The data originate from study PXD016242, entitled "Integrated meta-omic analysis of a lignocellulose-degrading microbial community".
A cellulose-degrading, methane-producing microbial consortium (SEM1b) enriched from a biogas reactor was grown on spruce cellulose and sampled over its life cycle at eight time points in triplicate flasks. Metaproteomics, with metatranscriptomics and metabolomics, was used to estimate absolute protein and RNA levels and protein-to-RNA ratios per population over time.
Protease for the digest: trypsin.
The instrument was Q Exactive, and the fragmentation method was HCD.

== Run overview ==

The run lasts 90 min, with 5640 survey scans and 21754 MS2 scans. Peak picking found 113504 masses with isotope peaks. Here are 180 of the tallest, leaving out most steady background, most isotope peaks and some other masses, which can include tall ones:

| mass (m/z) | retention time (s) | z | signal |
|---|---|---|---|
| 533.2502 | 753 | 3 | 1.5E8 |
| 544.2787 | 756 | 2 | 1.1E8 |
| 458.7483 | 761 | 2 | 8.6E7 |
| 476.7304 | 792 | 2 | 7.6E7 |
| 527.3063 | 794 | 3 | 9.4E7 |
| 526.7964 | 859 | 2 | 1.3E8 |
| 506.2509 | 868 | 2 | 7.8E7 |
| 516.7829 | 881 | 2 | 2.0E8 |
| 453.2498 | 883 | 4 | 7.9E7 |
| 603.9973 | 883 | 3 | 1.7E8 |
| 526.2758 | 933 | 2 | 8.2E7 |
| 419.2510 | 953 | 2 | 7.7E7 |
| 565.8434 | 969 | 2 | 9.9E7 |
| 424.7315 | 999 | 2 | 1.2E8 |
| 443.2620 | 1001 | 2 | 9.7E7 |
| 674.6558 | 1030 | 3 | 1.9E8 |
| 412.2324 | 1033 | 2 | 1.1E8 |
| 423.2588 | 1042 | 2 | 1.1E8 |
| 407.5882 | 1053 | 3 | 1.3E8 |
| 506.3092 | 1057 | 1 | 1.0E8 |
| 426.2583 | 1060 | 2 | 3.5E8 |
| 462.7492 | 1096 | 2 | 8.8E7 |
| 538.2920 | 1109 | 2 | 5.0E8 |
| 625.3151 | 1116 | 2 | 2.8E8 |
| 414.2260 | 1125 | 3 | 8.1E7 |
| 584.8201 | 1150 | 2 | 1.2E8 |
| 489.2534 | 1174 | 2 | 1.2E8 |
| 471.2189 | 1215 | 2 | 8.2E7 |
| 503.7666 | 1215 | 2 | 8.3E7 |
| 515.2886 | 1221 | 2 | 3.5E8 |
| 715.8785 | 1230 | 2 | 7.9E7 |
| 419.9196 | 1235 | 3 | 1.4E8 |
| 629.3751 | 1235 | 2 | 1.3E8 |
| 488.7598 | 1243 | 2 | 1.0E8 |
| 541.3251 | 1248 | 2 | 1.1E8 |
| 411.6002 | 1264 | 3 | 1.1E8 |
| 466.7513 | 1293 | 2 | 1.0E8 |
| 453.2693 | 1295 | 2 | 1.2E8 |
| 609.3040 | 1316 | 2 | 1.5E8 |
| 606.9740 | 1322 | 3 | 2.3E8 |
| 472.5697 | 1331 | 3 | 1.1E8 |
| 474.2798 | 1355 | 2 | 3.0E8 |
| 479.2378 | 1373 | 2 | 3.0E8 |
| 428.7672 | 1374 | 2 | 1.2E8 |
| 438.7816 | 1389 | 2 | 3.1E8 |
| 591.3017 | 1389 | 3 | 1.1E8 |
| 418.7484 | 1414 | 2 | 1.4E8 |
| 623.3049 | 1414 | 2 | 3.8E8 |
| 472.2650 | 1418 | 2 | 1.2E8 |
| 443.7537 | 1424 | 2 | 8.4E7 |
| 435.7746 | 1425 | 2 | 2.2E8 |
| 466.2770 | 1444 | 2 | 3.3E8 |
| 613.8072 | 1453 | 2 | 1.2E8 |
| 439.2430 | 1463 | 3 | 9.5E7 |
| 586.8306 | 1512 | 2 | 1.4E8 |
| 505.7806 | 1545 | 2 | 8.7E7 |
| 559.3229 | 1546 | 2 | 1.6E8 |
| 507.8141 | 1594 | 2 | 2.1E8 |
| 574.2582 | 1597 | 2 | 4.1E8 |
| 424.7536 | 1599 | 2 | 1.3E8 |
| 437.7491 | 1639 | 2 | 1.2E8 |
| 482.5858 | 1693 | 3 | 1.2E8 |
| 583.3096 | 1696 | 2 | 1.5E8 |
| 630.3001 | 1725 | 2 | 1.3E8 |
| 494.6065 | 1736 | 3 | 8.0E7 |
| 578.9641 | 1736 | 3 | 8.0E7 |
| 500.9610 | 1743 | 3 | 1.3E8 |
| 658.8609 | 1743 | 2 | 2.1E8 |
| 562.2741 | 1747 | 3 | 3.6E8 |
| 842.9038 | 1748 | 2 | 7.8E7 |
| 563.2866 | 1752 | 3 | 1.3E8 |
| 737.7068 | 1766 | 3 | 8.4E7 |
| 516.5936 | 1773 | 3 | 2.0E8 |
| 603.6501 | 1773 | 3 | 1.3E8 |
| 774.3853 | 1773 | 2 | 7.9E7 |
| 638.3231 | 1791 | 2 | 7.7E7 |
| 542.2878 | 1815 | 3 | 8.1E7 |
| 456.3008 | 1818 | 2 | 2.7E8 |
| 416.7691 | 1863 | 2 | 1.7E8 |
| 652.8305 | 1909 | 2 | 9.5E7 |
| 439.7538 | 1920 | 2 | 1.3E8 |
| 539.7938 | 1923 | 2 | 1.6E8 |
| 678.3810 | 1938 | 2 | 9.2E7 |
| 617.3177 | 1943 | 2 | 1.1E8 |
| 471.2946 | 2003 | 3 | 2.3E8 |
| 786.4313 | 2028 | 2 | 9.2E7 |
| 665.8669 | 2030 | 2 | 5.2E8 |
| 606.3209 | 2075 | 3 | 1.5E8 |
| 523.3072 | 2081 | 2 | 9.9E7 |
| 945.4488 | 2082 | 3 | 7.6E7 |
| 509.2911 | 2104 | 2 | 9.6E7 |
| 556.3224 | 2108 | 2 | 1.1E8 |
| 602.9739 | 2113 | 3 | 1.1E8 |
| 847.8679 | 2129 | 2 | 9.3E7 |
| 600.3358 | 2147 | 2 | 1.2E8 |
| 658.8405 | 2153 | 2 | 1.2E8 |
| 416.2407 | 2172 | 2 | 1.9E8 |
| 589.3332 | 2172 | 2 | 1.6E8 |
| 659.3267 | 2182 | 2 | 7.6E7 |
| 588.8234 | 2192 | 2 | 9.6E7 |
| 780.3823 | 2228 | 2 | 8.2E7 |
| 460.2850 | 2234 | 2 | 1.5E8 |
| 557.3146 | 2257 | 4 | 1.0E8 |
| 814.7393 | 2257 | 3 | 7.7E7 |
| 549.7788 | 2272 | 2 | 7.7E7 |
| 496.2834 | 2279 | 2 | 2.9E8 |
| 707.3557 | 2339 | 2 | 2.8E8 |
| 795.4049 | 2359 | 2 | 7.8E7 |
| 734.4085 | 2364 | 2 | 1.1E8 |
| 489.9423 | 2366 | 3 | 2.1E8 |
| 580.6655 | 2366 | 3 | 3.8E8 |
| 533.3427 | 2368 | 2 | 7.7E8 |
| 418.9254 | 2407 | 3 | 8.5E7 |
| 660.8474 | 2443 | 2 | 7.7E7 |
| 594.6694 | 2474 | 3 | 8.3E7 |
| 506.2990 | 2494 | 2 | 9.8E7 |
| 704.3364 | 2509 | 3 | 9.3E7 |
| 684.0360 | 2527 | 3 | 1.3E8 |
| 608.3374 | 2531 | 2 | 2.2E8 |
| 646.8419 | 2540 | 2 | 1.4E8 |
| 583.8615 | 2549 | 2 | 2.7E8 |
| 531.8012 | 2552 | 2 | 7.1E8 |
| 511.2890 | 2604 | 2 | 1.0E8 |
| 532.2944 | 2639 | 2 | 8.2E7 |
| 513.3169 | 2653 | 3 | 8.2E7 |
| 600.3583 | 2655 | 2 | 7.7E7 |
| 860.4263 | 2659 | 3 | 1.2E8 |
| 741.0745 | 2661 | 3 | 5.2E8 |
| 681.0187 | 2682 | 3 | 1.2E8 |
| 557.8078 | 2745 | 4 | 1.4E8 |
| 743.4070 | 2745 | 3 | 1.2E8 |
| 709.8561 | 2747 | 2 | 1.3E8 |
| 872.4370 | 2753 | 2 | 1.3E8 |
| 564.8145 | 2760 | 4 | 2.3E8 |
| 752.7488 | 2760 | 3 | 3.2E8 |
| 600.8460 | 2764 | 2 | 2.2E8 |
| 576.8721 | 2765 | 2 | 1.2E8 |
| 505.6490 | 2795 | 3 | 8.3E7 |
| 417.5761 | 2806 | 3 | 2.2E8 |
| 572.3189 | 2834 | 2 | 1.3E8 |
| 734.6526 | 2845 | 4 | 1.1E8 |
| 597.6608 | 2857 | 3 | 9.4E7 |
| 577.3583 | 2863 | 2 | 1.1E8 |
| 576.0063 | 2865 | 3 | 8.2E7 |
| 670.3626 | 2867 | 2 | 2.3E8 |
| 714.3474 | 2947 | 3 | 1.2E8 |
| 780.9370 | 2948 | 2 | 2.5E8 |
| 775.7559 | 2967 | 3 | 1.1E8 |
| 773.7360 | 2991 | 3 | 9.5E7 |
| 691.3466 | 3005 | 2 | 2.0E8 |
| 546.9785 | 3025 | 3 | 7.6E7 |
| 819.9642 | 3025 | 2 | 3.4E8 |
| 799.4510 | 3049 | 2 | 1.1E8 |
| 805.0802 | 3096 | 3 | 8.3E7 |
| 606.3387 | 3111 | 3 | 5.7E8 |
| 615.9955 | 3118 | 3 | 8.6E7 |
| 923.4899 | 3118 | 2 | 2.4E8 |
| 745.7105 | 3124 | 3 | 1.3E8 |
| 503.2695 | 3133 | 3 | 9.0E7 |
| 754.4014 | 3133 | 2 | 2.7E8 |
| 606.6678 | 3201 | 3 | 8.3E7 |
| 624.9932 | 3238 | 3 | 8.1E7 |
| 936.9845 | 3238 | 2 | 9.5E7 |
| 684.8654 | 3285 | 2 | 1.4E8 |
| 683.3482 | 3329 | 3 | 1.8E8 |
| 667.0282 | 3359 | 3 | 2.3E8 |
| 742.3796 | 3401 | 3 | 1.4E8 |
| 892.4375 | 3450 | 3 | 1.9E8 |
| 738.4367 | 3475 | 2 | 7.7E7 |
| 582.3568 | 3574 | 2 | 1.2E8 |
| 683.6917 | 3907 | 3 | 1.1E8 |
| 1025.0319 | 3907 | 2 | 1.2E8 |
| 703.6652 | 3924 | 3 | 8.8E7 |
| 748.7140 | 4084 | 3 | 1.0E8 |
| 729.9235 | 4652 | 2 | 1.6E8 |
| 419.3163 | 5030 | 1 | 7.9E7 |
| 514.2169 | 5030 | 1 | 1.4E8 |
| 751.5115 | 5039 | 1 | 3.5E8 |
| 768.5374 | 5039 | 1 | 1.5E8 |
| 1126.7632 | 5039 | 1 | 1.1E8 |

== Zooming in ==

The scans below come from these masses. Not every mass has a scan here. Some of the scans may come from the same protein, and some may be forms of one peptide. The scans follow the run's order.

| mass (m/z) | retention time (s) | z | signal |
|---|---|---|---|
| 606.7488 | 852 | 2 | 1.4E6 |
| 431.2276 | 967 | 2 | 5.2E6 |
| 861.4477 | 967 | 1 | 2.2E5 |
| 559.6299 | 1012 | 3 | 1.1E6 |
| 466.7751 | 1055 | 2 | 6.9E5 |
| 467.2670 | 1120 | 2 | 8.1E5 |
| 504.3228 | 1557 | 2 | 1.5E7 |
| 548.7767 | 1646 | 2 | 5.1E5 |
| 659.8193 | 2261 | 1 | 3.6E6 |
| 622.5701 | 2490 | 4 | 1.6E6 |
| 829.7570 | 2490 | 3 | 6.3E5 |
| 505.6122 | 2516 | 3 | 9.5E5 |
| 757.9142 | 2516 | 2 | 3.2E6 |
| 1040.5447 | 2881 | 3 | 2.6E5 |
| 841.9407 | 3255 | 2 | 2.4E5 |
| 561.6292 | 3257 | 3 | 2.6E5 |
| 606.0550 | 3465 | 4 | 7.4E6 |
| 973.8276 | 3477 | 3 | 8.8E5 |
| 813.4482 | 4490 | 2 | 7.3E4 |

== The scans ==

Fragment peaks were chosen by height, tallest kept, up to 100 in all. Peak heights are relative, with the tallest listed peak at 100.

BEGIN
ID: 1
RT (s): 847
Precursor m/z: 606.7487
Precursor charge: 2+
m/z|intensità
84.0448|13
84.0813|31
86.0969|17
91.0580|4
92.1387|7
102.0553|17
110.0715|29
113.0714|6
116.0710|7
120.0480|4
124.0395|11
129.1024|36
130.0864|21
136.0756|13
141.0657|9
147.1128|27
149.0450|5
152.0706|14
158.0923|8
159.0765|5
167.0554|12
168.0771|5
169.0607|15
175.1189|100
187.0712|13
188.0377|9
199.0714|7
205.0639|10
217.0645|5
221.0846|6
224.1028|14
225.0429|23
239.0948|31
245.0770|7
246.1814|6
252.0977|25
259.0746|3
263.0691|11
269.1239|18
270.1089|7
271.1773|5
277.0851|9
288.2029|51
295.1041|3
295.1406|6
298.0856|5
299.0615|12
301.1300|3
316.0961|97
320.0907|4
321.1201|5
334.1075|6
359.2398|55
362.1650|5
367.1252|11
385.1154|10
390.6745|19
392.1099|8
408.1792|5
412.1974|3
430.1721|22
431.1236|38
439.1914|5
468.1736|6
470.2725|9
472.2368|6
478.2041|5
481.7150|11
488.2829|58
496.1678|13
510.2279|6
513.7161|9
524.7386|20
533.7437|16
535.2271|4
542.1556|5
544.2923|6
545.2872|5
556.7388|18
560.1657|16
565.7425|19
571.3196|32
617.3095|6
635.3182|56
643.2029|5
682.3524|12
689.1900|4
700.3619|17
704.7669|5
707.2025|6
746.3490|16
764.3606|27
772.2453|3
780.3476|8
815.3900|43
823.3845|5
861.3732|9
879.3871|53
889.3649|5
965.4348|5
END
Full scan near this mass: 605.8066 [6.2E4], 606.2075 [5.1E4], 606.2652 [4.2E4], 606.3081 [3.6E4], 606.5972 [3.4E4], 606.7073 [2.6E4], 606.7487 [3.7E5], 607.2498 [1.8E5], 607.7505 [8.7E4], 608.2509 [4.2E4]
Labelled peaks: 175.1189 y1 +R, 288.2029 y2 +L, 359.2398 y3 +A, 488.2829 y4 +E, 635.3182 y5 +M[Oxidation], 764.3606 y6 +E, 879.3871 y7 +D, 513.7161 y8 2+ +M[Oxidation], 187.0712 b2 +EG, 334.1075 b3 +M[Oxidation], 158.0923 y1-NH3, 271.1773 y2-NH3, 470.2725 y4-H2O, 571.3196 y5-CH4SO, 617.3095 y5-H2O, 700.3619 y6-CH4SO, 746.3490 y6-H2O, 815.3900 y7-CH4SO, 861.3732 y7-H2O, 481.7150 y8-CH4SO 2+, 169.0607 b2-H2O, 270.1089 b3-CH4SO, 316.0961 b3-H2O, 431.1236 b4-H2O, 560.1657 b5-H2O, 707.2025 b6-H2O, 102.0553 a1, 159.0765 a2, 205.0639 GM[Oxidation] internal, 245.0770 DE internal, 259.0746 EM[Oxidation]-H2O internal, 263.0691 M[Oxidation]D internal, 277.0851 EM[Oxidation] internal, 320.0907 GM[Oxidation]D internal, 392.1099 M[Oxidation]DE internal, 84.0448 immonium E-H2O, 86.0969 immonium L/I
Sequence: EGM[Oxidation]DEM[Oxidation]EALR - 0.99
From: Amidohydrolase (Cthe_1777, A3DGB9, Acetivibrio thermocellus)

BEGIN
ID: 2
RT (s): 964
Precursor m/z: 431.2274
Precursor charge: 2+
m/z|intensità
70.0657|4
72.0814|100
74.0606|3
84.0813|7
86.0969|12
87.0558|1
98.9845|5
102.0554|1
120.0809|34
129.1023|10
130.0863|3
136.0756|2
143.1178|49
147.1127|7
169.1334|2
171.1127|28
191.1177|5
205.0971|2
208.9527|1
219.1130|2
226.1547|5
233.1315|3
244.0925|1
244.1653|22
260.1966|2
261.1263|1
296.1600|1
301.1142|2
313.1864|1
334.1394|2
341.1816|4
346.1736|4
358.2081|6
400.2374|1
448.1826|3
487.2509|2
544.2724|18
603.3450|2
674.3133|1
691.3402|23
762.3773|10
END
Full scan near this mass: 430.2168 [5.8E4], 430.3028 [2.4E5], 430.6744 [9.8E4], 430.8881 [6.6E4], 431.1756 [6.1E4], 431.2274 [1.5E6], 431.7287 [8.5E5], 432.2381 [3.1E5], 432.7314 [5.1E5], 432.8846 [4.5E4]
Labelled peaks: 147.1127 y1 +K, 244.1653 y2 +P, 358.2081 y3 +N, 487.2509 y4 +E, 544.2724 y5 +G, 691.3402 y6 +F, 346.1736 y6 2+, 762.3773 y7 +A, 171.1127 b2 +VA, 129.1023 y1-H2O, 130.0863 y1-NH3, 226.1547 y2-H2O, 341.1816 y3-NH3, 674.3133 y6-NH3, 143.1178 a2, 191.1177 AF-CO internal, 205.0971 FG internal, 219.1130 AF internal, 244.0925 EN internal, 301.1142 GEN internal, 334.1394 FGE internal, 448.1826 FGEN internal, 70.0657 immonium P, 72.0814 immonium V, 84.0813 immonium K-NH3, 87.0558 immonium N, 102.0554 immonium E, 120.0809 immonium F
Sequence: VAFGENPK - 0.99
From: Amidohydrolase (Cthe_1777, A3DGB9, Acetivibrio thermocellus)

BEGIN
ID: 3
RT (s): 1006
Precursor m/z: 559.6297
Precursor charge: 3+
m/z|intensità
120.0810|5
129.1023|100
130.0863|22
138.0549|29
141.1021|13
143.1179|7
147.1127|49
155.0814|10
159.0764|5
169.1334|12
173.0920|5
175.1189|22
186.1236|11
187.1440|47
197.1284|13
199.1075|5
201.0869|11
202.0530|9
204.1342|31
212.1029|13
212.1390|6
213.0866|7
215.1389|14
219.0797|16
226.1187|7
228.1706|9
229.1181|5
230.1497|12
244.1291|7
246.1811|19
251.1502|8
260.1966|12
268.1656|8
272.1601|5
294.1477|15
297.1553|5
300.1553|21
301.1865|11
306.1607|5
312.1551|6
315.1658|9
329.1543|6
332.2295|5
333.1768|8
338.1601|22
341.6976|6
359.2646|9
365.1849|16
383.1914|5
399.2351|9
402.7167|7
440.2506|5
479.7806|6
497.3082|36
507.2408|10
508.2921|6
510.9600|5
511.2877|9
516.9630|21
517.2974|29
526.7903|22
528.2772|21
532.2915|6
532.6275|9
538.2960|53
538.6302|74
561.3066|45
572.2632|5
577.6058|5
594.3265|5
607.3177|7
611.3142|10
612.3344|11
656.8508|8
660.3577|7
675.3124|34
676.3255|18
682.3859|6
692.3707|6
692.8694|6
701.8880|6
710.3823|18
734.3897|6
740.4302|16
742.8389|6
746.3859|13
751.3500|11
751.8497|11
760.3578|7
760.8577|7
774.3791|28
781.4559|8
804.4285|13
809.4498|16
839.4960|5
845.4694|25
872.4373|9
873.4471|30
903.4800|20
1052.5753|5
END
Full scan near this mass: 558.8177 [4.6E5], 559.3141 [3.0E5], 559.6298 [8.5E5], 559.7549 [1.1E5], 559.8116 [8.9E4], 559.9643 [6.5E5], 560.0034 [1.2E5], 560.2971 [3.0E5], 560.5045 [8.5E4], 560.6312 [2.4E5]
Labelled peaks: 147.1127 y1 +K, 294.1477 y2 +M[Oxidation], 365.1849 y3 +A, 561.3066 y5 +PV, 804.4285 y7 +KD, 402.7167 y7 2+, 399.2351 b3 +RIE, 528.2772 b4 +E, 675.3124 b5 +M[Oxidation], 338.1601 b5 2+, 774.3791 b6 +V, 873.4471 b7 +V, 607.3177 b10 2+ +KDP, 656.8508 b11 2+ +V, 692.3707 b12 2+ +A, 129.1023 y1-H2O, 130.0863 y1-NH3, 230.1497 y2-CH4SO, 301.1865 y3-CH4SO, 497.3082 y5-CH4SO, 612.3344 y6-CH4SO, 740.4302 y7-CH4SO, 839.4960 y8-CH4SO, 611.3142 b5-CH4SO, 329.1543 b5-H2O 2+, 710.3823 b6-CH4SO, 809.4498 b7-CH4SO, 1052.5753 b9-CH4SO, 746.3859 a6, 538.2960 parent-CH4SO 3+, 268.1656 PVA internal, 312.1551 DPV internal, 383.1914 DPVA internal, 440.2506 VKDP internal, 538.6302 parent-CH4SO 3+ 13C, 692.8694 b12 2+ 13C
Sequence: RIEEM[Oxidation]VVKDPVAM[Oxidation]K - 0.99
From: Amidohydrolase (Cthe_1777, A3DGB9, Acetivibrio thermocellus)
Further peaks fit a co-eluting peptide: TGIGKDIVEGK/2 at m/z 558.82, with 159.0764 b2, 204.1342 y2, 272.1601 b3, 333.1768 y3, 660.3577 y6, 845.4694 y8

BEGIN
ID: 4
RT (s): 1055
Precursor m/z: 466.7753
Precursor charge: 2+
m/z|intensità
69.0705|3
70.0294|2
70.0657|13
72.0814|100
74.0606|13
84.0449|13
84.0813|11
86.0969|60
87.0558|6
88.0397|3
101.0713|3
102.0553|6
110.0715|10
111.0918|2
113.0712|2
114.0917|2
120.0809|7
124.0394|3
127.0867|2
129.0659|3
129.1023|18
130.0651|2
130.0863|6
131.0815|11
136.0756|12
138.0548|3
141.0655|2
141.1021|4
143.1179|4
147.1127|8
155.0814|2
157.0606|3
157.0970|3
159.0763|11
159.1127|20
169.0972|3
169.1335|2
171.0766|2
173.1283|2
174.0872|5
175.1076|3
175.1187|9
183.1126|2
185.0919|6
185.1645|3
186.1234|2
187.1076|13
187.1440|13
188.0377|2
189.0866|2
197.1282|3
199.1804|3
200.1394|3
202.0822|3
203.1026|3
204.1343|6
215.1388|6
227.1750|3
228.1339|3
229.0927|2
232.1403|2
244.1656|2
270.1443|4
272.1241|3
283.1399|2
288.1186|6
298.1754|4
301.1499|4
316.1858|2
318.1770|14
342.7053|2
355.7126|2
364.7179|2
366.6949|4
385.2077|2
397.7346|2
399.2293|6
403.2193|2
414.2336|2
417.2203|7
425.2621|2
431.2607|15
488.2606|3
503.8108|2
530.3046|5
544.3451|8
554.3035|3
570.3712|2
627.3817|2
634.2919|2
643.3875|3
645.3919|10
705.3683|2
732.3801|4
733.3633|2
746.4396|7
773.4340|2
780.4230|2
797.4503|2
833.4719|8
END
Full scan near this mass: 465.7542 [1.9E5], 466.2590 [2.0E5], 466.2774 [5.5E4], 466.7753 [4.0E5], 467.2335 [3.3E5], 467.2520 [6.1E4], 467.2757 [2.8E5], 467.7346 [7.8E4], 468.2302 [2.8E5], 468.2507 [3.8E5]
Labelled peaks: 147.1127 y1 +K, 204.1343 y2 +G, 318.1770 y3 +N, 431.2607 y4 +I, 544.3451 y5 +I, 645.3919 y6 +T, 746.4396 y7 +T, 833.4719 y8 +S, 187.1076 b2 +VS, 129.1023 y1-H2O, 130.0863 y1-NH3, 186.1234 y2-H2O, 301.1499 y3-NH3, 414.2336 y4-NH3, 627.3817 y6-H2O, 364.7179 y7-H2O 2+, 169.0972 b2-H2O, 270.1443 b3-H2O, 159.1127 a2, 171.0766 ST-H2O internal, 175.1076 TT-CO internal, 185.0919 TT-H2O internal, 187.1440 TI-CO internal, 189.0866 ST internal, 197.1282 TI-H2O internal, 199.1804 II-CO internal, 200.1394 IN-CO internal, 203.1026 TT internal, 215.1388 TI internal, 227.1750 II internal, 228.1339 IN internal, 298.1754 TTI-H2O internal, 316.1858 TTI internal, 403.2193 STTI internal, 72.0814 immonium V, 74.0606 immonium T, 84.0813 immonium K-NH3, 86.0969 immonium L/I, 87.0558 immonium N
Sequence: VSTTIINGK - 0.99
From: Amidohydrolase (Cthe_1777, A3DGB9, Acetivibrio thermocellus)

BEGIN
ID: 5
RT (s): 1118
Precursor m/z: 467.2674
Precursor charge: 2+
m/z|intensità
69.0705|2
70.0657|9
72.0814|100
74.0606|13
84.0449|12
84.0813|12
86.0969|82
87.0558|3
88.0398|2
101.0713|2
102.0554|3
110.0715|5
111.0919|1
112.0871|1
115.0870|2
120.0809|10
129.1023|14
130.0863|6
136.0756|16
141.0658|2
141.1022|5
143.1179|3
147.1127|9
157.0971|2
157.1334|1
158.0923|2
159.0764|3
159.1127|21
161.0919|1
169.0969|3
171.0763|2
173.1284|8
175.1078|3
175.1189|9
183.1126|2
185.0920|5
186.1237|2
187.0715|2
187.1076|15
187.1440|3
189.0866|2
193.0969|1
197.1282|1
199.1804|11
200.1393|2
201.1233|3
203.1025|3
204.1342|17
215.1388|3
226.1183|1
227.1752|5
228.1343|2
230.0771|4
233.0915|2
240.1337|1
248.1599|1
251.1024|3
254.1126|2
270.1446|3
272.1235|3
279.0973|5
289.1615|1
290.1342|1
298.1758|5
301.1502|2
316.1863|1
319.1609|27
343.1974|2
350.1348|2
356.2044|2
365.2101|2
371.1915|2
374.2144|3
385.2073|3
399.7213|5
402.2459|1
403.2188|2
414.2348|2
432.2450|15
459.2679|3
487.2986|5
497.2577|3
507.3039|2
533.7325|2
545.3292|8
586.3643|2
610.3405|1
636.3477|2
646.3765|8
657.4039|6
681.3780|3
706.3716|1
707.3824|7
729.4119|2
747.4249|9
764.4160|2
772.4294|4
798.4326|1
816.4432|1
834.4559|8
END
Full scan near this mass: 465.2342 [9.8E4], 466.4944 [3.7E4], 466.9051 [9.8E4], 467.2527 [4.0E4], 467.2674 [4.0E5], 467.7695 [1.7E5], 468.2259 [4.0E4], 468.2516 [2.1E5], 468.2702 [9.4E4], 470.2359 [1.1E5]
Relative to scan 4, the neutral mass is about 0.98 Da heavier. The peaks in common include scan 4's b2, y1 and y2. Moved by the same mass: scan 4's y3 to 319.1609, y4 to 432.2450, y5 to 545.3292, y6 to 646.3765, y7 to 747.4249.
Labelled peaks: 147.1127 y1 +K, 204.1342 y2 +G, 319.1609 y3 +N[Deamidated], 432.2450 y4 +I, 545.3292 y5 +I, 646.3765 y6 +T, 747.4249 y7 +T, 374.2144 y7 2+, 834.4559 y8 +S, 187.1076 b2 +VS, 129.1023 y1-H2O, 130.0863 y1-NH3, 186.1237 y2-H2O, 301.1502 y3-H2O, 414.2348 y4-H2O, 729.4119 y7-H2O, 365.2101 y7-H2O 2+, 816.4432 y8-H2O, 169.0969 b2-H2O, 270.1446 b3-H2O, 371.1915 b4-H2O, 159.1127 a2, 161.0919 ST-CO internal, 171.0763 ST-H2O internal, 175.1078 TT-CO internal, 185.0920 TT-H2O internal, 187.1440 TI-CO internal, 189.0866 ST internal, 197.1282 TI-H2O internal, 199.1804 II-CO internal, 203.1025 TT internal, 215.1388 TI internal, 227.1752 II internal, 272.1235 STT-H2O internal, 290.1342 STT internal, 298.1758 TTI-H2O internal, 316.1863 TTI internal, 403.2188 STTI internal, 72.0814 immonium V, 74.0606 immonium T, 84.0813 immonium K-NH3, 86.0969 immonium L/I
Sequence: VSTTIIN[Deamidated]GK - 0.99
From: Amidohydrolase (Cthe_1777, A3DGB9, Acetivibrio thermocellus)

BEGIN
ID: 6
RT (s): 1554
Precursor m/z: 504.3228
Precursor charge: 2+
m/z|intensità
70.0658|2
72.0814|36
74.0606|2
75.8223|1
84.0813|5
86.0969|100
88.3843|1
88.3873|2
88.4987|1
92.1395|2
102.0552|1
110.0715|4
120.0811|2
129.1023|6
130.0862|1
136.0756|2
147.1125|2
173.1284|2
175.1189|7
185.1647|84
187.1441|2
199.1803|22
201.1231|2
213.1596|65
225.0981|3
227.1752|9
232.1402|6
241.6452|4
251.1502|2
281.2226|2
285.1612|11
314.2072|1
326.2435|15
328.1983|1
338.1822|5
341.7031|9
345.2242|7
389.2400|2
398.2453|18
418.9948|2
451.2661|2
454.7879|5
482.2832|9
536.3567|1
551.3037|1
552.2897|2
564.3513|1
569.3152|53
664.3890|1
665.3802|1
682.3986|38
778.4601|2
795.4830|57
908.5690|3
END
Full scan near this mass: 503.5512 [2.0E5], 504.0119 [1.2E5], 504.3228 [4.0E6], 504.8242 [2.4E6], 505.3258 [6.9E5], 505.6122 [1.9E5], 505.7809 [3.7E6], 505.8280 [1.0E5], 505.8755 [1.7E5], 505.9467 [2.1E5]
Labelled peaks: 175.1189 y1 +R, 232.1402 y2 +G, 345.2242 y3 +L, 482.2832 y4 +H, 241.6452 y4 2+, 569.3152 y5 +S, 285.1612 y5 2+, 682.3986 y6 +I, 341.7031 y6 2+, 795.4830 y7 +L, 398.2453 y7 2+, 908.5690 y8 +I, 454.7879 y8 2+, 213.1596 b2 +VI, 326.2435 b3 +L, 328.1983 y3-NH3, 551.3037 y5-H2O, 552.2897 y5-NH3, 664.3890 y6-H2O, 778.4601 y7-NH3, 389.2400 y7-H2O 2+, 185.1647 a2, 173.1284 IS-CO internal, 199.1803 IL-CO internal, 201.1231 IS internal, 225.0981 SH internal, 227.1752 IL internal, 251.1502 HL internal, 314.2072 LIS internal, 338.1822 ISH internal, 451.2661 LISH internal, 72.0814 immonium V, 86.0969 immonium L/I, 110.0715 immonium H
Sequence: VILISHLGR - 0.90

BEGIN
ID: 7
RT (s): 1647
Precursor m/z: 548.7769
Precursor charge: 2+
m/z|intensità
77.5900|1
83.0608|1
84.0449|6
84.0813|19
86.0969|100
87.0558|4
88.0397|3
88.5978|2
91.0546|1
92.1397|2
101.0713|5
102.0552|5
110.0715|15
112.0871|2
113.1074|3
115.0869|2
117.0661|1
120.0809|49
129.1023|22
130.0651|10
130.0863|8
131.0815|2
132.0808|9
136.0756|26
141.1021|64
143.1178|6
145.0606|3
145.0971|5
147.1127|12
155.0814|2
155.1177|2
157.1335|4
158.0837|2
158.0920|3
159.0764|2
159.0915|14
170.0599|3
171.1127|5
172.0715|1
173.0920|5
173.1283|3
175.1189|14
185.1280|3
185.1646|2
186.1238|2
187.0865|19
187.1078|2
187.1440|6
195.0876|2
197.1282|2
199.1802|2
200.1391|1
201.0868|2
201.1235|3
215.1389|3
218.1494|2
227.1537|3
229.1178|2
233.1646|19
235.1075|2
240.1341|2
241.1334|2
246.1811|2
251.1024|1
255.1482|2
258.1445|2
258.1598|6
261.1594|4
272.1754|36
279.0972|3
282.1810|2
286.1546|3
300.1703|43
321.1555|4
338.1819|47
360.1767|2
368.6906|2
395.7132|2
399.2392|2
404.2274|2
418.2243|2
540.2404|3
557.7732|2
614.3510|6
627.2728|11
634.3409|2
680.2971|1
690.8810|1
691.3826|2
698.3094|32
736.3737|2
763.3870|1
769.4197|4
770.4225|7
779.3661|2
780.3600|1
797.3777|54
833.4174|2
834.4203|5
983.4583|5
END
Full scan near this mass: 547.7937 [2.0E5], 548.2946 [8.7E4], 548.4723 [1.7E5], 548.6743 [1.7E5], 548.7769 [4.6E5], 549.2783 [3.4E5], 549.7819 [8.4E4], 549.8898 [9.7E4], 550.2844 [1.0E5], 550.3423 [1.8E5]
Labelled peaks: 175.1189 y1 +R, 338.1819 y2 +Y, 540.2404 y4 +SD, 627.2728 y5 +S, 698.3094 y6 +A, 797.3777 y7 +V, 983.4583 y8 +W, 300.1703 b2 +LW, 399.2392 b3 +V, 158.0920 y1-NH3, 321.1555 y2-NH3, 680.2971 y6-H2O, 779.3661 y7-H2O, 272.1754 a2, 131.0815 AS-CO internal, 143.1178 VA-CO internal, 159.0764 AS internal, 171.1127 VA internal, 240.1341 VAS-H2O internal, 251.1024 DY-CO internal, 258.1445 VAS internal, 258.1598 WV-CO internal, 279.0972 DY internal, 286.1546 WV internal, 86.0969 immonium L/I, 88.0397 immonium D, 112.0871 immonium R-NH3, 136.0756 immonium Y, 159.0915 immonium W
Sequence: LWVASSDYR - 0.99
From: Isoleucine--tRNA ligase (ileS, A3DDJ3, Acetivibrio thermocellus)

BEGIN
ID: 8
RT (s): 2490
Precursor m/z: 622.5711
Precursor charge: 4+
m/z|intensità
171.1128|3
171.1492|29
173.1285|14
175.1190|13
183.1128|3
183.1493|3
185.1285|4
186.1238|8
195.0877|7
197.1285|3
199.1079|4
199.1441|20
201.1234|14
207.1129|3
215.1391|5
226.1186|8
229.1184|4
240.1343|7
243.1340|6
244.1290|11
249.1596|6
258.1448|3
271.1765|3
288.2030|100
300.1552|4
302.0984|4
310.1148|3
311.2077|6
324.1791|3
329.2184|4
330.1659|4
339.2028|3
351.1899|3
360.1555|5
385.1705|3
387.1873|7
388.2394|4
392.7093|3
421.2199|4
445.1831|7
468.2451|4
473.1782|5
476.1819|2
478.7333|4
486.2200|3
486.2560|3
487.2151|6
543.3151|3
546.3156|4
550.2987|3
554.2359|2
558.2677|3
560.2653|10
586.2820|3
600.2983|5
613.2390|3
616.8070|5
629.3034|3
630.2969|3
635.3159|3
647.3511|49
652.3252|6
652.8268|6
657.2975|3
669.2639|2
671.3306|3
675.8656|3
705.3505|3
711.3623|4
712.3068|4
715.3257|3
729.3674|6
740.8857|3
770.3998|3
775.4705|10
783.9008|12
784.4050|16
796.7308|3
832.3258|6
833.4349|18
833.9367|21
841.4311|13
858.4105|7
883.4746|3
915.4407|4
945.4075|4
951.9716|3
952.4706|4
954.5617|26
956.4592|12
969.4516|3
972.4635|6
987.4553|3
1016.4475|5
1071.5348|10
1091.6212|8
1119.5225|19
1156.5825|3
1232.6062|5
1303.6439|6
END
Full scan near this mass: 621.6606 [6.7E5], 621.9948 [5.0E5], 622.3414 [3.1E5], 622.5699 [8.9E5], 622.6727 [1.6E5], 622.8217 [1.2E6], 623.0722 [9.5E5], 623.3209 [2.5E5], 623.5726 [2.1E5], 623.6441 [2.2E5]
Labelled peaks: 175.1190 y1 +R, 288.2030 y2 +I, 550.2987 y4 +FD, 647.3511 y5 +P, 324.1791 y5 2+, 784.4050 y6 +H, 392.7093 y6 2+, 841.4311 y7 +G, 421.2199 y7 2+, 956.4592 y8 +D, 478.7333 y8 2+, 1119.5225 y9 +Y, 560.2653 y9 2+, 1232.6062 y10 +I, 616.8070 y10 2+, 1303.6439 y11 +A, 652.3252 y11 2+, 951.9716 y17 2+, 796.7308 y22 3+, 244.1290 b3 +VGS, 486.2560 b5 +IE, 1071.5348 b11, 271.1765 y2-NH3, 226.1186 b3-H2O, 339.2028 b4-H2O, 468.2451 b5-H2O, 675.8656 b14-H2O 2+, 173.1285 SI-CO internal, 183.1128 SI-H2O internal, 185.1285 IA internal, 186.1238 GK internal, 195.0877 GH internal, 201.1234 SI internal, 215.1391 IE-CO internal, 229.1184 EV internal, 240.1343 GSI-H2O internal, 243.1340 IE internal, 258.1448 GSI internal, 300.1552 ADI internal, 302.0984 DAD internal, 310.1148 DGH internal, 330.1659 SIE internal, 360.1555 PFD internal, 387.1873 GSIE internal, 473.1782 YDGH internal, 652.8268 y11 2+ 13C, 952.4706 y17 2+ 13C
Sequence: VGSIEVGKDADIAIYDGHPFDIR - 0.99
From: Amidohydrolase (Cthe_1777, A3DGB9, Acetivibrio thermocellus)

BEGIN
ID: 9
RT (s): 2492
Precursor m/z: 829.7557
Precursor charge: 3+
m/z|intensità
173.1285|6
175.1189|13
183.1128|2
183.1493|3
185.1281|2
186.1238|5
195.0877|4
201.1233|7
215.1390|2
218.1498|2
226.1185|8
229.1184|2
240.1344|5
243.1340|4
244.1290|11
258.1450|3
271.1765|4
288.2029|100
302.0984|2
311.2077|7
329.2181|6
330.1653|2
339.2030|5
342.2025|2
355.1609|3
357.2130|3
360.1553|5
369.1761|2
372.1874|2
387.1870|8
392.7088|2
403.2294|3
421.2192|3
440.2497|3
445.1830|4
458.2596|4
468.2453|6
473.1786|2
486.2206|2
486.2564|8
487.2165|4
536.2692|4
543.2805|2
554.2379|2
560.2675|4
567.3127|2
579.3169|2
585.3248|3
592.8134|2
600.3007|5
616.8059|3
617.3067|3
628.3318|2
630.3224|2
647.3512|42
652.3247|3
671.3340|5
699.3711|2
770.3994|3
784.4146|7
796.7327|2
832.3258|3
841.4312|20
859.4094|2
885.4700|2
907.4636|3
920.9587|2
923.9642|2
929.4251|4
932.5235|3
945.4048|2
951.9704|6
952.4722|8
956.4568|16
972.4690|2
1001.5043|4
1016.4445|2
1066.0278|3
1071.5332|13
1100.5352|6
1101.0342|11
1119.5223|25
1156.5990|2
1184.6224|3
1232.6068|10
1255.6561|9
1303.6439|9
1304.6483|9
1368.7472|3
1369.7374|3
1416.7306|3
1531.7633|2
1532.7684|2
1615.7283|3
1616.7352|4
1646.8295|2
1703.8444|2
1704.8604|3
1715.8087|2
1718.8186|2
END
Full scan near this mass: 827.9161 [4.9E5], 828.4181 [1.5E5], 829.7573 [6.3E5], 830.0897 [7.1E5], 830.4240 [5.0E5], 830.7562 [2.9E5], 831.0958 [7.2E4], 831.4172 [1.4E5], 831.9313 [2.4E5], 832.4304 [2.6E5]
The same neutral mass as scan 8, at another charge and at about the same time. The peaks in common include scan 8's y9, y9 2+, y10, y10 2+, y11, y11 2+, y17 2+ and y22 3+.
Labelled peaks: 175.1189 y1 +R, 288.2029 y2 +I, 403.2294 y3 +D, 647.3512 y5 +PF, 784.4146 y6 +H, 392.7088 y6 2+, 841.4312 y7 +G, 421.2192 y7 2+, 956.4568 y8 +D, 1119.5223 y9 +Y, 560.2675 y9 2+, 1232.6068 y10 +I, 616.8059 y10 2+, 1303.6439 y11 +A, 652.3247 y11 2+, 1416.7306 y12 +I, 1531.7633 y13 +D, 859.4094 y15 2+ +DA, 951.9704 y17 2+ +GK, 1001.5043 y18 2+ +V, 1066.0278 y19 2+ +E, 796.7327 y22 3+ +GSI, 244.1290 b3 +VGS, 357.2130 b4 +I, 486.2564 b5 +E, 585.3248 b6 +V, 885.4700 b9 +GKD, 1071.5332 b11 +AD, 536.2692 b11 2+, 1184.6224 b12 +I, 592.8134 b12 2+, 1255.6561 b13 +A, 628.3318 b13 2+, 1368.7472 b14 +I, 1646.8295 b16 +YD, 1703.8444 b17 +G, 920.9587 b18 2+ +H, 1100.5352 b21 2+ +PFD, 271.1765 y2-NH3, 630.3224 y5-NH3, 226.1185 b3-H2O, 339.2030 b4-H2O, 468.2453 b5-H2O, 567.3127 b6-H2O, 329.2181 a4, 458.2596 a5, 173.1285 SI-CO internal, 183.1128 SI-H2O internal, 185.1281 IA internal, 186.1238 GK internal, 195.0877 GH internal, 201.1233 SI internal, 215.1390 IE-CO internal, 229.1184 EV internal, 240.1344 GSI-H2O internal, 243.1340 IE internal, 258.1450 GSI internal, 302.0984 DAD internal, 330.1653 SIE internal, 342.2025 IEV internal, 360.1553 PFD internal, 372.1874 GKDA internal, 387.1870 GSIE internal, 473.1786 YDGH internal, 617.3067 y10 2+ 13C, 952.4722 y17 2+ 13C, 1101.0342 b21 2+ 13C, 1304.6483 y11 13C, 1532.7684 y13 13C, 1704.8604 b17 13C
Sequence: VGSIEVGKDADIAIYDGHPFDIR - 0.99
From: Amidohydrolase (Cthe_1777, A3DGB9, Acetivibrio thermocellus)

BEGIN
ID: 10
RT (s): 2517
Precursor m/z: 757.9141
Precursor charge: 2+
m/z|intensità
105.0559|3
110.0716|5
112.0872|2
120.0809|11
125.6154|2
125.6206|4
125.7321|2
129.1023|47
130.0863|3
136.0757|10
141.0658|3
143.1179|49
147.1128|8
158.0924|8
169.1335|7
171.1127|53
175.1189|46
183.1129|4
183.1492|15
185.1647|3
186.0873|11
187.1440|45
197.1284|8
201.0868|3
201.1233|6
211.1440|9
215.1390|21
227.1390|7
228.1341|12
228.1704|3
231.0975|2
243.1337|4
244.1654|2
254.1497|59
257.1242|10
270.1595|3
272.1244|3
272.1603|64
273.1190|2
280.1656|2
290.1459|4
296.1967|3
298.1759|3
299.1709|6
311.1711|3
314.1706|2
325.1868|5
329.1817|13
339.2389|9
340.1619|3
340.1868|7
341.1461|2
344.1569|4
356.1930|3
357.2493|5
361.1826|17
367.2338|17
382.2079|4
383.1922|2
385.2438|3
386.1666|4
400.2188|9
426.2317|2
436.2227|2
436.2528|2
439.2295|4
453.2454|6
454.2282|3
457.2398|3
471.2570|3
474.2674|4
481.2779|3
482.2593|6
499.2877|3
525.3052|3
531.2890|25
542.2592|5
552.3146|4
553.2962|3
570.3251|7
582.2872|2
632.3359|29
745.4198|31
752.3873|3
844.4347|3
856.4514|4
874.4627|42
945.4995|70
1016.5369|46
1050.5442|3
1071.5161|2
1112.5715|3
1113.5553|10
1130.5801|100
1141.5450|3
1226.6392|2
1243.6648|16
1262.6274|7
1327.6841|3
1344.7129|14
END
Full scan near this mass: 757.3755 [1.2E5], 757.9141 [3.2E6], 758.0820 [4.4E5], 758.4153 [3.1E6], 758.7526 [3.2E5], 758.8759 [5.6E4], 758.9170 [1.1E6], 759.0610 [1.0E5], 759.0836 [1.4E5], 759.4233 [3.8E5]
Labelled peaks: 175.1189 y1 +R, 290.1459 y2 +D, 361.1826 y3 +A, 474.2674 y4 +I, 531.2890 y5 +G, 632.3359 y6 +T, 745.4198 y7 +L, 874.4627 y8 +E, 945.4995 y9 +A, 1016.5369 y10 +A, 1130.5801 y11 +N, 1243.6648 y12 +I, 1344.7129 y13 +T, 171.1127 b2 +AV, 272.1603 b3 +T, 385.2438 b4 +I, 499.2877 b5 +N, 570.3251 b6 +A, 158.0924 y1-NH3, 273.1190 y2-NH3, 344.1569 y3-NH3, 457.2398 y4-NH3, 856.4514 y8-H2O, 1112.5715 y11-H2O, 1113.5553 y11-NH3, 1226.6392 y12-NH3, 1327.6841 y13-NH3, 254.1497 b3-H2O, 367.2338 b4-H2O, 481.2779 b5-H2O, 482.2593 b5-NH3, 552.3146 b6-H2O, 553.2962 b6-NH3, 752.3873 b8-H2O, 143.1179 a2, 244.1654 a3, 357.2493 a4, 183.1129 VT-H2O internal, 186.0873 NA internal, 187.1440 TI-CO internal, 197.1284 TI-H2O internal, 201.0868 AE internal, 201.1233 VT internal, 215.1390 TI internal, 228.1341 IN internal, 243.1337 EL internal, 257.1242 NAA internal, 272.1244 AAE internal, 299.1709 INA internal, 311.1711 TIN-H2O internal, 314.1706 AEL internal, 329.1817 TIN internal, 386.1666 NAAE internal, 400.2188 TINA internal, 112.0872 immonium R-NH3
Sequence: AVTINAAELTGIADR - 0.99
From: Amidohydrolase (Cthe_1777, A3DGB9, Acetivibrio thermocellus)

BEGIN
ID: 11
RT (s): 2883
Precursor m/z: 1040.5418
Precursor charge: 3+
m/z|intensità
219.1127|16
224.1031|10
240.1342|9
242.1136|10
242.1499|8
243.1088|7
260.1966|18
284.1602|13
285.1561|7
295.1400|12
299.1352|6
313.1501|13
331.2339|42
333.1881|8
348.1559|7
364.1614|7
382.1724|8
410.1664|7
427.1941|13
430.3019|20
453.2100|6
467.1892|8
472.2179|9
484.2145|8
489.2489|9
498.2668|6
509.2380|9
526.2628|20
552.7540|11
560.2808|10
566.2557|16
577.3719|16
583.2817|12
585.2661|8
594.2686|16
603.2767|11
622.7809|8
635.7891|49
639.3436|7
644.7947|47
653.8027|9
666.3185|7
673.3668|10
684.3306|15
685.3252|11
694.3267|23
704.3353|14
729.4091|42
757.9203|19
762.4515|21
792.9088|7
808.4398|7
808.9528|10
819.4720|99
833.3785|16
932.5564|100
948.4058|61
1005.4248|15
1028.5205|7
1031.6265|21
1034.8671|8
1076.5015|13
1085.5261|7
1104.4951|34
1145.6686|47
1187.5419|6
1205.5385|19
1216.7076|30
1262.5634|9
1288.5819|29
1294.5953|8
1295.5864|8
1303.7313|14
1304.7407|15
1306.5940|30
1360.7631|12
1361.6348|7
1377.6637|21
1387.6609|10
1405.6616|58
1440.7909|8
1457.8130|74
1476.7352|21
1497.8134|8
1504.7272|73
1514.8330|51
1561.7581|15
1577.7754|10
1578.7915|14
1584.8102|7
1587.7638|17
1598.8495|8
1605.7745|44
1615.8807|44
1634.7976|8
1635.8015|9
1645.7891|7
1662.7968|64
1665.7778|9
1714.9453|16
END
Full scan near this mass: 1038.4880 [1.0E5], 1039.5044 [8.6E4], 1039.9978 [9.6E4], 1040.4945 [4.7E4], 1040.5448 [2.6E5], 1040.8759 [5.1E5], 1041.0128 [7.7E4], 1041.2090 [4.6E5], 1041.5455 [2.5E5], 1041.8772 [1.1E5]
Labelled peaks: 260.1966 y2 +LK, 331.2339 y3 +A, 430.3019 y4 +V, 577.3719 y5 +F, 762.4515 y7 +GQ, 819.4720 y8 +G, 932.5564 y9 +I, 1031.6265 y10 +V, 1145.6686 y11 +N, 1216.7076 y12 +A, 1303.7313 y13 +S, 1360.7631 y14 +G, 1457.8130 y15 +P, 729.4091 y15 2+, 1514.8330 y16 +G, 757.9203 y16 2+, 1615.8807 y17 +T, 808.4398 y17 2+, 1714.9453 y18 +V, 219.1127 b2 +AF, 348.1559 b3 +E, 704.3353 b6 +EAR, 833.3785 b7 +E, 948.4058 b8 +N[Deamidated], 1005.4248 b9 +G, 1104.4951 b10 +V, 552.7540 b10 2+, 1205.5385 b11 +T, 603.2767 b11 2+, 1306.5940 b12 +T, 653.8027 b12 2+, 1405.6616 b13 +V, 1504.7272 b14 +V, 1605.7745 b15 +T, 1662.7968 b16 +G, 1440.7909 y15-NH3, 1497.8134 y16-NH3, 1598.8495 y17-NH3, 1187.5419 b11-H2O, 594.2686 b11-H2O 2+, 1288.5819 b12-H2O, 644.7947 b12-H2O 2+, 1387.6609 b13-H2O, 694.3267 b13-H2O 2+, 1587.7638 b15-H2O, 1085.5261 b22-H2O 2+, 1076.5015 a10, 1377.6637 a13, 1476.7352 a14, 1577.7754 a15, 1634.7976 a16, 1034.8671 parent-NH3 3+, 224.1031 PGS-H2O internal, 242.1136 PGS internal, 243.1088 GGQ internal, 285.1561 ANV internal, 299.1352 GPGS internal, 313.1501 TGPG internal, 427.1941 PGSAN internal, 472.2179 AREN[Deamidated] internal, 526.2628 PGSANV internal, 1304.7407 y13 13C, 1578.7915 a15 13C, 1635.8015 a16 13C
Sequence: AFEEAREN[Deamidated]GVTTVVTGPGSANVIGGQFVALK - 0.99
From: Amidohydrolase (Cthe_1777, A3DGB9, Acetivibrio thermocellus)

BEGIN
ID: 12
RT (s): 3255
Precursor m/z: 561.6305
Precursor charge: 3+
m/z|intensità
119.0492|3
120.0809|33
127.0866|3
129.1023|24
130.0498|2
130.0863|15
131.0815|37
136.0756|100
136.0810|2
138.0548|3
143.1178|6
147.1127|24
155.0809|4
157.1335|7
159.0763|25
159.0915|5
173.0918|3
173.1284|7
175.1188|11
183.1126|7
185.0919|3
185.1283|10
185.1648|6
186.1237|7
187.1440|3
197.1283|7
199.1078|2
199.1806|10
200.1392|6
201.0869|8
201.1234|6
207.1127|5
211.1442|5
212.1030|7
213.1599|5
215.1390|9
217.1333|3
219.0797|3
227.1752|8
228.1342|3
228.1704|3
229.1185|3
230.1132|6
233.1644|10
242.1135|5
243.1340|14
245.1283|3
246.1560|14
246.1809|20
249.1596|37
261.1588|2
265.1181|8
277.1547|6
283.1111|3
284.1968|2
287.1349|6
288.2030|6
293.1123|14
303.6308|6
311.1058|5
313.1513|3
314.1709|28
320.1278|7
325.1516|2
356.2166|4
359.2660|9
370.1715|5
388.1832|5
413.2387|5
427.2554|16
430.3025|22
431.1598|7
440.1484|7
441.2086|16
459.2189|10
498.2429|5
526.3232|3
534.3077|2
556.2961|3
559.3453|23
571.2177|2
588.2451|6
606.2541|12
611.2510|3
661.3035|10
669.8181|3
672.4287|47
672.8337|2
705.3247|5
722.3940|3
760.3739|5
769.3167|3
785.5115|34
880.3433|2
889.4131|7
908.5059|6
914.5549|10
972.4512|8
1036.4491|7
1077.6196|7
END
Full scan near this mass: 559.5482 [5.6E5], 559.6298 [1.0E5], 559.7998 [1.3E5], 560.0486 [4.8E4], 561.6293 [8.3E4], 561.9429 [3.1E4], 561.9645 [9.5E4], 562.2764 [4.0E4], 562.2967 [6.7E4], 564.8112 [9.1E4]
Labelled peaks: 147.1127 y1 +K, 246.1809 y2 +V, 359.2660 y3 +L, 430.3025 y4 +A, 559.3453 y5 +E, 672.4287 y6 +L, 785.5115 y7 +I, 914.5549 y8 +E, 1077.6196 y9 +Y, 159.0763 b2 +SA, 287.1349 b3 +Q, 388.1832 b4 +T, 459.2189 b5 +A, 606.2541 b6 +M[Oxidation], 769.3167 b7 +Y, 129.1023 y1-H2O, 130.0863 y1-NH3, 228.1704 y2-H2O, 370.1715 b4-H2O, 441.2086 b5-H2O, 588.2451 b6-H2O, 705.3247 b7-CH4SO, 880.3433 b8-H2O, 131.0815 a2, 155.0809 TA-H2O internal, 157.1335 AL-CO internal, 173.0918 TA internal, 185.1283 AL internal, 185.1648 LV-CO internal, 199.1806 IL-CO internal, 201.0869 EA internal, 212.1030 QT-H2O internal, 213.1599 LV internal, 215.1390 EI-CO internal, 219.0797 AM[Oxidation] internal, 227.1752 IL internal, 230.1132 QT internal, 243.1340 EI internal, 265.1181 YE-CO internal, 283.1111 M[Oxidation]Y-CO internal, 284.1968 ALV internal, 293.1123 YE internal, 311.1058 M[Oxidation]Y internal, 314.1709 LEA internal, 320.1278 TAM[Oxidation] internal, 356.2166 EIL internal, 413.2387 EALV internal, 427.2554 ILEA internal, 440.1484 M[Oxidation]YE internal, 136.0756 immonium Y
Sequence: SAQTAM[Oxidation]YEILEALVK - 0.99
From: Isoleucine--tRNA ligase (ileS, A3DDJ3, Acetivibrio thermocellus)

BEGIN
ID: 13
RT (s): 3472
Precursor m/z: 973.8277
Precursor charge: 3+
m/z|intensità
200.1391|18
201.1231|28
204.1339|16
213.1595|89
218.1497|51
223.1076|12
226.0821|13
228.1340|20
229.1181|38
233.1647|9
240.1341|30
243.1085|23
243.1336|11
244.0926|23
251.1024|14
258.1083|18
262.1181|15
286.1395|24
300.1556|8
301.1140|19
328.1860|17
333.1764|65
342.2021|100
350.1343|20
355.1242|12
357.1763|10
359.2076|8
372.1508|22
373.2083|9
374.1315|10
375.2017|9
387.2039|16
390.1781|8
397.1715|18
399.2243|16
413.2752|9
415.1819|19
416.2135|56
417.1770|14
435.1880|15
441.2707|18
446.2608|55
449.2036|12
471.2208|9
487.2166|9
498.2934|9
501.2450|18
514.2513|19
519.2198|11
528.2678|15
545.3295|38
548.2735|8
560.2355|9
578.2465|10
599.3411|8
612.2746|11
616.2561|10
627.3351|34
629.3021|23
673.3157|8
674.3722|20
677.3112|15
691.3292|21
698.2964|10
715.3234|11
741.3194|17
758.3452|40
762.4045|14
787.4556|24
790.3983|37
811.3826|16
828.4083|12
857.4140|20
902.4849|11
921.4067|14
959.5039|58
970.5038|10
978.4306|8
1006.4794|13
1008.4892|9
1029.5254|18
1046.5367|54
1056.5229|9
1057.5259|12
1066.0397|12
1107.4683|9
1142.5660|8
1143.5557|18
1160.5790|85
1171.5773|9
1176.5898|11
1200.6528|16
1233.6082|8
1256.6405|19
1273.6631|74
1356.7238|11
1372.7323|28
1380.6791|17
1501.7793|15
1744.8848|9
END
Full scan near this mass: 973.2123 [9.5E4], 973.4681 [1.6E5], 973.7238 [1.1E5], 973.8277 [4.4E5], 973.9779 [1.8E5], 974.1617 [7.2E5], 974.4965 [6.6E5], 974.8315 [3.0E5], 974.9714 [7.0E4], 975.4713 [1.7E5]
Labelled peaks: 218.1497 y2 +AK, 333.1764 y3 +D, 446.2608 y4 +I, 545.3295 y5 +V, 674.3722 y6 +E, 787.4556 y7 +L, 902.4849 y8 +D, 959.5039 y9 +G, 1046.5367 y10 +S, 1160.5790 y11 +N, 1273.6631 y12 +L, 1372.7323 y13 +V, 1501.7793 y14 +E, 213.1595 b2 +IV, 342.2021 b3 +E, 441.2707 b4 +V, 498.2934 b5 +G, 627.3351 b6 +E, 790.3983 b7 +Y, 1029.5254 b10 +PAA, 1176.5898 b11 +F, 200.1391 y2-H2O, 201.1231 y2-NH3, 1142.5660 y11-H2O, 1143.5557 y11-NH3, 1256.6405 y12-NH3, 413.2752 a4, 599.3411 a6, 762.4045 a7, 228.1340 LN internal, 229.1181 VE internal, 240.1341 PAA internal, 243.1085 NQ internal, 243.1336 LE internal, 258.1083 QE internal, 262.1181 FN internal, 286.1395 EVG internal, 300.1556 IDA internal, 328.1860 VEV internal, 350.1343 GEY internal, 357.1763 QEV internal, 372.1508 NQE internal, 374.1315 NSGD internal, 387.2039 PAAF internal, 390.1781 FNQ internal, 399.2243 VIDA internal, 415.1819 EVGE internal, 449.2036 VGEY internal, 471.2208 NQEV internal, 501.2450 PAAFN internal, 519.2198 FNQE internal, 629.3021 PAAFNQ internal
Sequence: IVEVGEYPAAFNQEVLNSGDLEVIDAK - 0.99
From: Amidohydrolase (Cthe_1777, A3DGB9, Acetivibrio thermocellus)

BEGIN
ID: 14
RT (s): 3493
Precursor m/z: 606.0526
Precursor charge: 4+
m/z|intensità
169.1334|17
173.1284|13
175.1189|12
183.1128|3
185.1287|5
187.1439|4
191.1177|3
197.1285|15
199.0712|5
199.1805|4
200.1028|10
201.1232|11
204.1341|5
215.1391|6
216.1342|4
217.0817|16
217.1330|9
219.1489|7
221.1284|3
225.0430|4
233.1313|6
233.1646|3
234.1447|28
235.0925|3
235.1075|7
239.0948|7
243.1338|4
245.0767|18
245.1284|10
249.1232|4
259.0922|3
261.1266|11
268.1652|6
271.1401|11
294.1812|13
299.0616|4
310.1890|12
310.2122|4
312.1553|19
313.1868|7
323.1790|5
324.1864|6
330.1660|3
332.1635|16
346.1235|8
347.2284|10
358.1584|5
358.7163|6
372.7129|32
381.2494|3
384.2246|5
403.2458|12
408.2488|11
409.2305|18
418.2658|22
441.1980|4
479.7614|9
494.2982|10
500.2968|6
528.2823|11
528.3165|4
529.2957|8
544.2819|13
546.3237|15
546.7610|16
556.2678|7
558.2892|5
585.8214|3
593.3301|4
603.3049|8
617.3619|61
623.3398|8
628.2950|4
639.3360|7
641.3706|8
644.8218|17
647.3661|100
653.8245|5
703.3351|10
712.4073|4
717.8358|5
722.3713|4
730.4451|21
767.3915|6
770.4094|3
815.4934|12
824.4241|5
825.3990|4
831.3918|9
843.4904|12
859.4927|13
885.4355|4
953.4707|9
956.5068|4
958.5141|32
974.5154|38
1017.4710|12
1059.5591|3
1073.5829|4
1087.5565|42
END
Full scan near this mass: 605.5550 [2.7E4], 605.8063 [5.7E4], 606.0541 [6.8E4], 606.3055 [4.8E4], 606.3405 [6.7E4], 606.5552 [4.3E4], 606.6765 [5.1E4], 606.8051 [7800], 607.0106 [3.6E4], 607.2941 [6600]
Labelled peaks: 175.1189 y1 +R, 409.2305 y3 +PH, 556.2678 y4 +M[Oxidation], 703.3351 y5 +F, 831.3918 y6 +Q, 1017.4710 y7 +W, 261.1266 b2 +M[Oxidation]L, 332.1635 b3 +A, 528.2823 b5 +PV, 641.3706 b6 +L, 712.4073 b7 +A, 639.3360 y5-CH4SO, 767.3915 y6-CH4SO, 953.4707 y7-CH4SO, 197.1285 b2-CH4SO, 268.1652 b3-CH4SO, 233.1313 a2
Sequence: M[Oxidation]LAPVLAFTSEEVWQFM[Oxidation]PHR - 0.90
From: Isoleucine--tRNA ligase (ileS, A3DDJ3, Acetivibrio thermocellus)
Further peaks fit a co-eluting peptide: VFRPFPVDELAQALSK/3 at m/z 606.34, with 234.1447 y2, 347.2284 y3, 403.2458 b3, 418.2658 y4, 500.2968 b4, 546.3237 y5, 617.3619 y6, 647.3661 b5, 730.4451 y7, 843.4904 b7, 859.4927 y8, 958.5141 b8, 974.5154 y9, 1073.5829 y10, 1087.5565 b9

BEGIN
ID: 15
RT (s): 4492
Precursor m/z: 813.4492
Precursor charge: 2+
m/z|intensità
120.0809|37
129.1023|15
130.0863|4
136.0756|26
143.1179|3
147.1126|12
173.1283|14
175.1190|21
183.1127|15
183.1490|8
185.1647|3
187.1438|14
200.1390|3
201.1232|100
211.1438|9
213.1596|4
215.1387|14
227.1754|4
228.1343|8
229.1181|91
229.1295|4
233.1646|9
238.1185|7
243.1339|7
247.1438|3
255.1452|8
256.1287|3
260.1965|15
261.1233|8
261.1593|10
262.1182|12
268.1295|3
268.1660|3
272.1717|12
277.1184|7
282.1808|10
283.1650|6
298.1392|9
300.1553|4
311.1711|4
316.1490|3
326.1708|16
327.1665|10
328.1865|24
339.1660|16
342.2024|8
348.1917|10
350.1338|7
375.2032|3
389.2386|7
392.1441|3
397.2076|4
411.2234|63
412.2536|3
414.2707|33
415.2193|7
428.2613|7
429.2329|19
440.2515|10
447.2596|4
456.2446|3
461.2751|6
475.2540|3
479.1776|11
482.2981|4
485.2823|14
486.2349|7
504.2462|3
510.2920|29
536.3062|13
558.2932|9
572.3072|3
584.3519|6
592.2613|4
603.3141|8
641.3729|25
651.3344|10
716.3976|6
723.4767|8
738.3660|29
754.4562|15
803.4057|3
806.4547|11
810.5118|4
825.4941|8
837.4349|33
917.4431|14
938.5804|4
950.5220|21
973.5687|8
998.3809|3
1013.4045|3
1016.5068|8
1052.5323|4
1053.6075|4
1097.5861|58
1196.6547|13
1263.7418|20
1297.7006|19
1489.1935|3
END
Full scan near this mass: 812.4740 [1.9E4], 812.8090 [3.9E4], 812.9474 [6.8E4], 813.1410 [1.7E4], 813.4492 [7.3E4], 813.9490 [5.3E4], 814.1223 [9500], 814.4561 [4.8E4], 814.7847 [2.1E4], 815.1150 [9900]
Labelled peaks: 147.1126 y1 +K, 260.1965 y2 +L, 389.2386 y3 +E, 536.3062 y4 +F, 651.3344 y5 +D, 738.3660 y6 +S, 837.4349 y7 +V, 950.5220 y8 +I, 1097.5861 y9 +F, 1196.6547 y10 +V, 1297.7006 y11 +T, 229.1181 b2 +DL, 328.1865 b3 +V, 429.2329 b4 +T, 129.1023 y1-H2O, 130.0863 y1-NH3, 411.2234 b4-H2O, 510.2920 b5-H2O, 201.1232 a2, 185.1647 LV-CO internal, 213.1596 LV internal, 215.1387 EL-CO internal, 233.1646 FI-CO internal, 243.1339 EL internal, 247.1438 VF internal, 261.1593 FI internal, 277.1184 FE internal, 348.1917 TVF internal, 350.1338 SDF internal, 392.1441 DFE internal, 415.2193 IVSD internal, 447.2596 VTVF internal, 461.2751 TVFI internal, 479.1776 SDFE internal, 120.0809 immonium F
Sequence: DLVTVFIVSDFELK as its M+1 isotope - 0.99
From: Isoleucine--tRNA ligase (ileS, A3DDJ3, Acetivibrio thermocellus)

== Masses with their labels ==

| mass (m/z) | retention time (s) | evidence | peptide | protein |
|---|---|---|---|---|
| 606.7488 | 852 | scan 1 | EGM[Oxidation]DEM[Oxidation]EALR | Amidohydrolase (A3DGB9) |
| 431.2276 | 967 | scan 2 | VAFGENPK | Amidohydrolase (A3DGB9) |
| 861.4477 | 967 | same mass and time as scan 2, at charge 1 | VAFGENPK | Amidohydrolase (A3DGB9) |
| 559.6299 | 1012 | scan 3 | RIEEM[Oxidation]VVKDPVAM[Oxidation]K | Amidohydrolase (A3DGB9) |
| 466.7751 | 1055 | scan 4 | VSTTIINGK | Amidohydrolase (A3DGB9) |
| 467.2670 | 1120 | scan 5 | VSTTIIN[Deamidated]GK | Amidohydrolase (A3DGB9) |
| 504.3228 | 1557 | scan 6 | VILISHLGR | - |
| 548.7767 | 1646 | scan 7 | LWVASSDYR | ileS |
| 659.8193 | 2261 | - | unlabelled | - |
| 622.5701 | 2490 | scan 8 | VGSIEVGKDADIAIYDGHPFDIR | Amidohydrolase (A3DGB9) |
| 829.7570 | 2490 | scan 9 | VGSIEVGKDADIAIYDGHPFDIR | Amidohydrolase (A3DGB9) |
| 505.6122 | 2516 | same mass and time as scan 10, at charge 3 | AVTINAAELTGIADR | Amidohydrolase (A3DGB9) |
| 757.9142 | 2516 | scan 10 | AVTINAAELTGIADR | Amidohydrolase (A3DGB9) |
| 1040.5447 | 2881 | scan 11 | AFEEAREN[Deamidated]GVTTVVTGPGSANVIGGQFVALK | Amidohydrolase (A3DGB9) |
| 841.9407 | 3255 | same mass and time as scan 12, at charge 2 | SAQTAM[Oxidation]YEILEALVK | ileS |
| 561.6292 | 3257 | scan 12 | SAQTAM[Oxidation]YEILEALVK | ileS |
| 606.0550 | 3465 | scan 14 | M[Oxidation]LAPVLAFTSEEVWQFM[Oxidation]PHR | ileS |
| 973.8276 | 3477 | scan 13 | IVEVGEYPAAFNQEVLNSGDLEVIDAK | Amidohydrolase (A3DGB9) |
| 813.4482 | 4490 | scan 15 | DLVTVFIVSDFELK as its M+1 isotope | ileS |

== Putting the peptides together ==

- Scans 1, 2, 3, 4, 5, 8, 9, 10, 11 and 13: 8 peptides of Amidohydrolase (Cthe_1777, A3DGB9, Acetivibrio thermocellus). These scans cover residues 29-55, 107-137, 142-163, 331-378 and 381-389 of its 400 residues.
- Scans 7, 12, 14 and 15: 4 peptides of Isoleucine--tRNA ligase (ileS, A3DDJ3, Acetivibrio thermocellus). These scans cover residues 627-635, 747-781 and 859-872 of its 931 residues.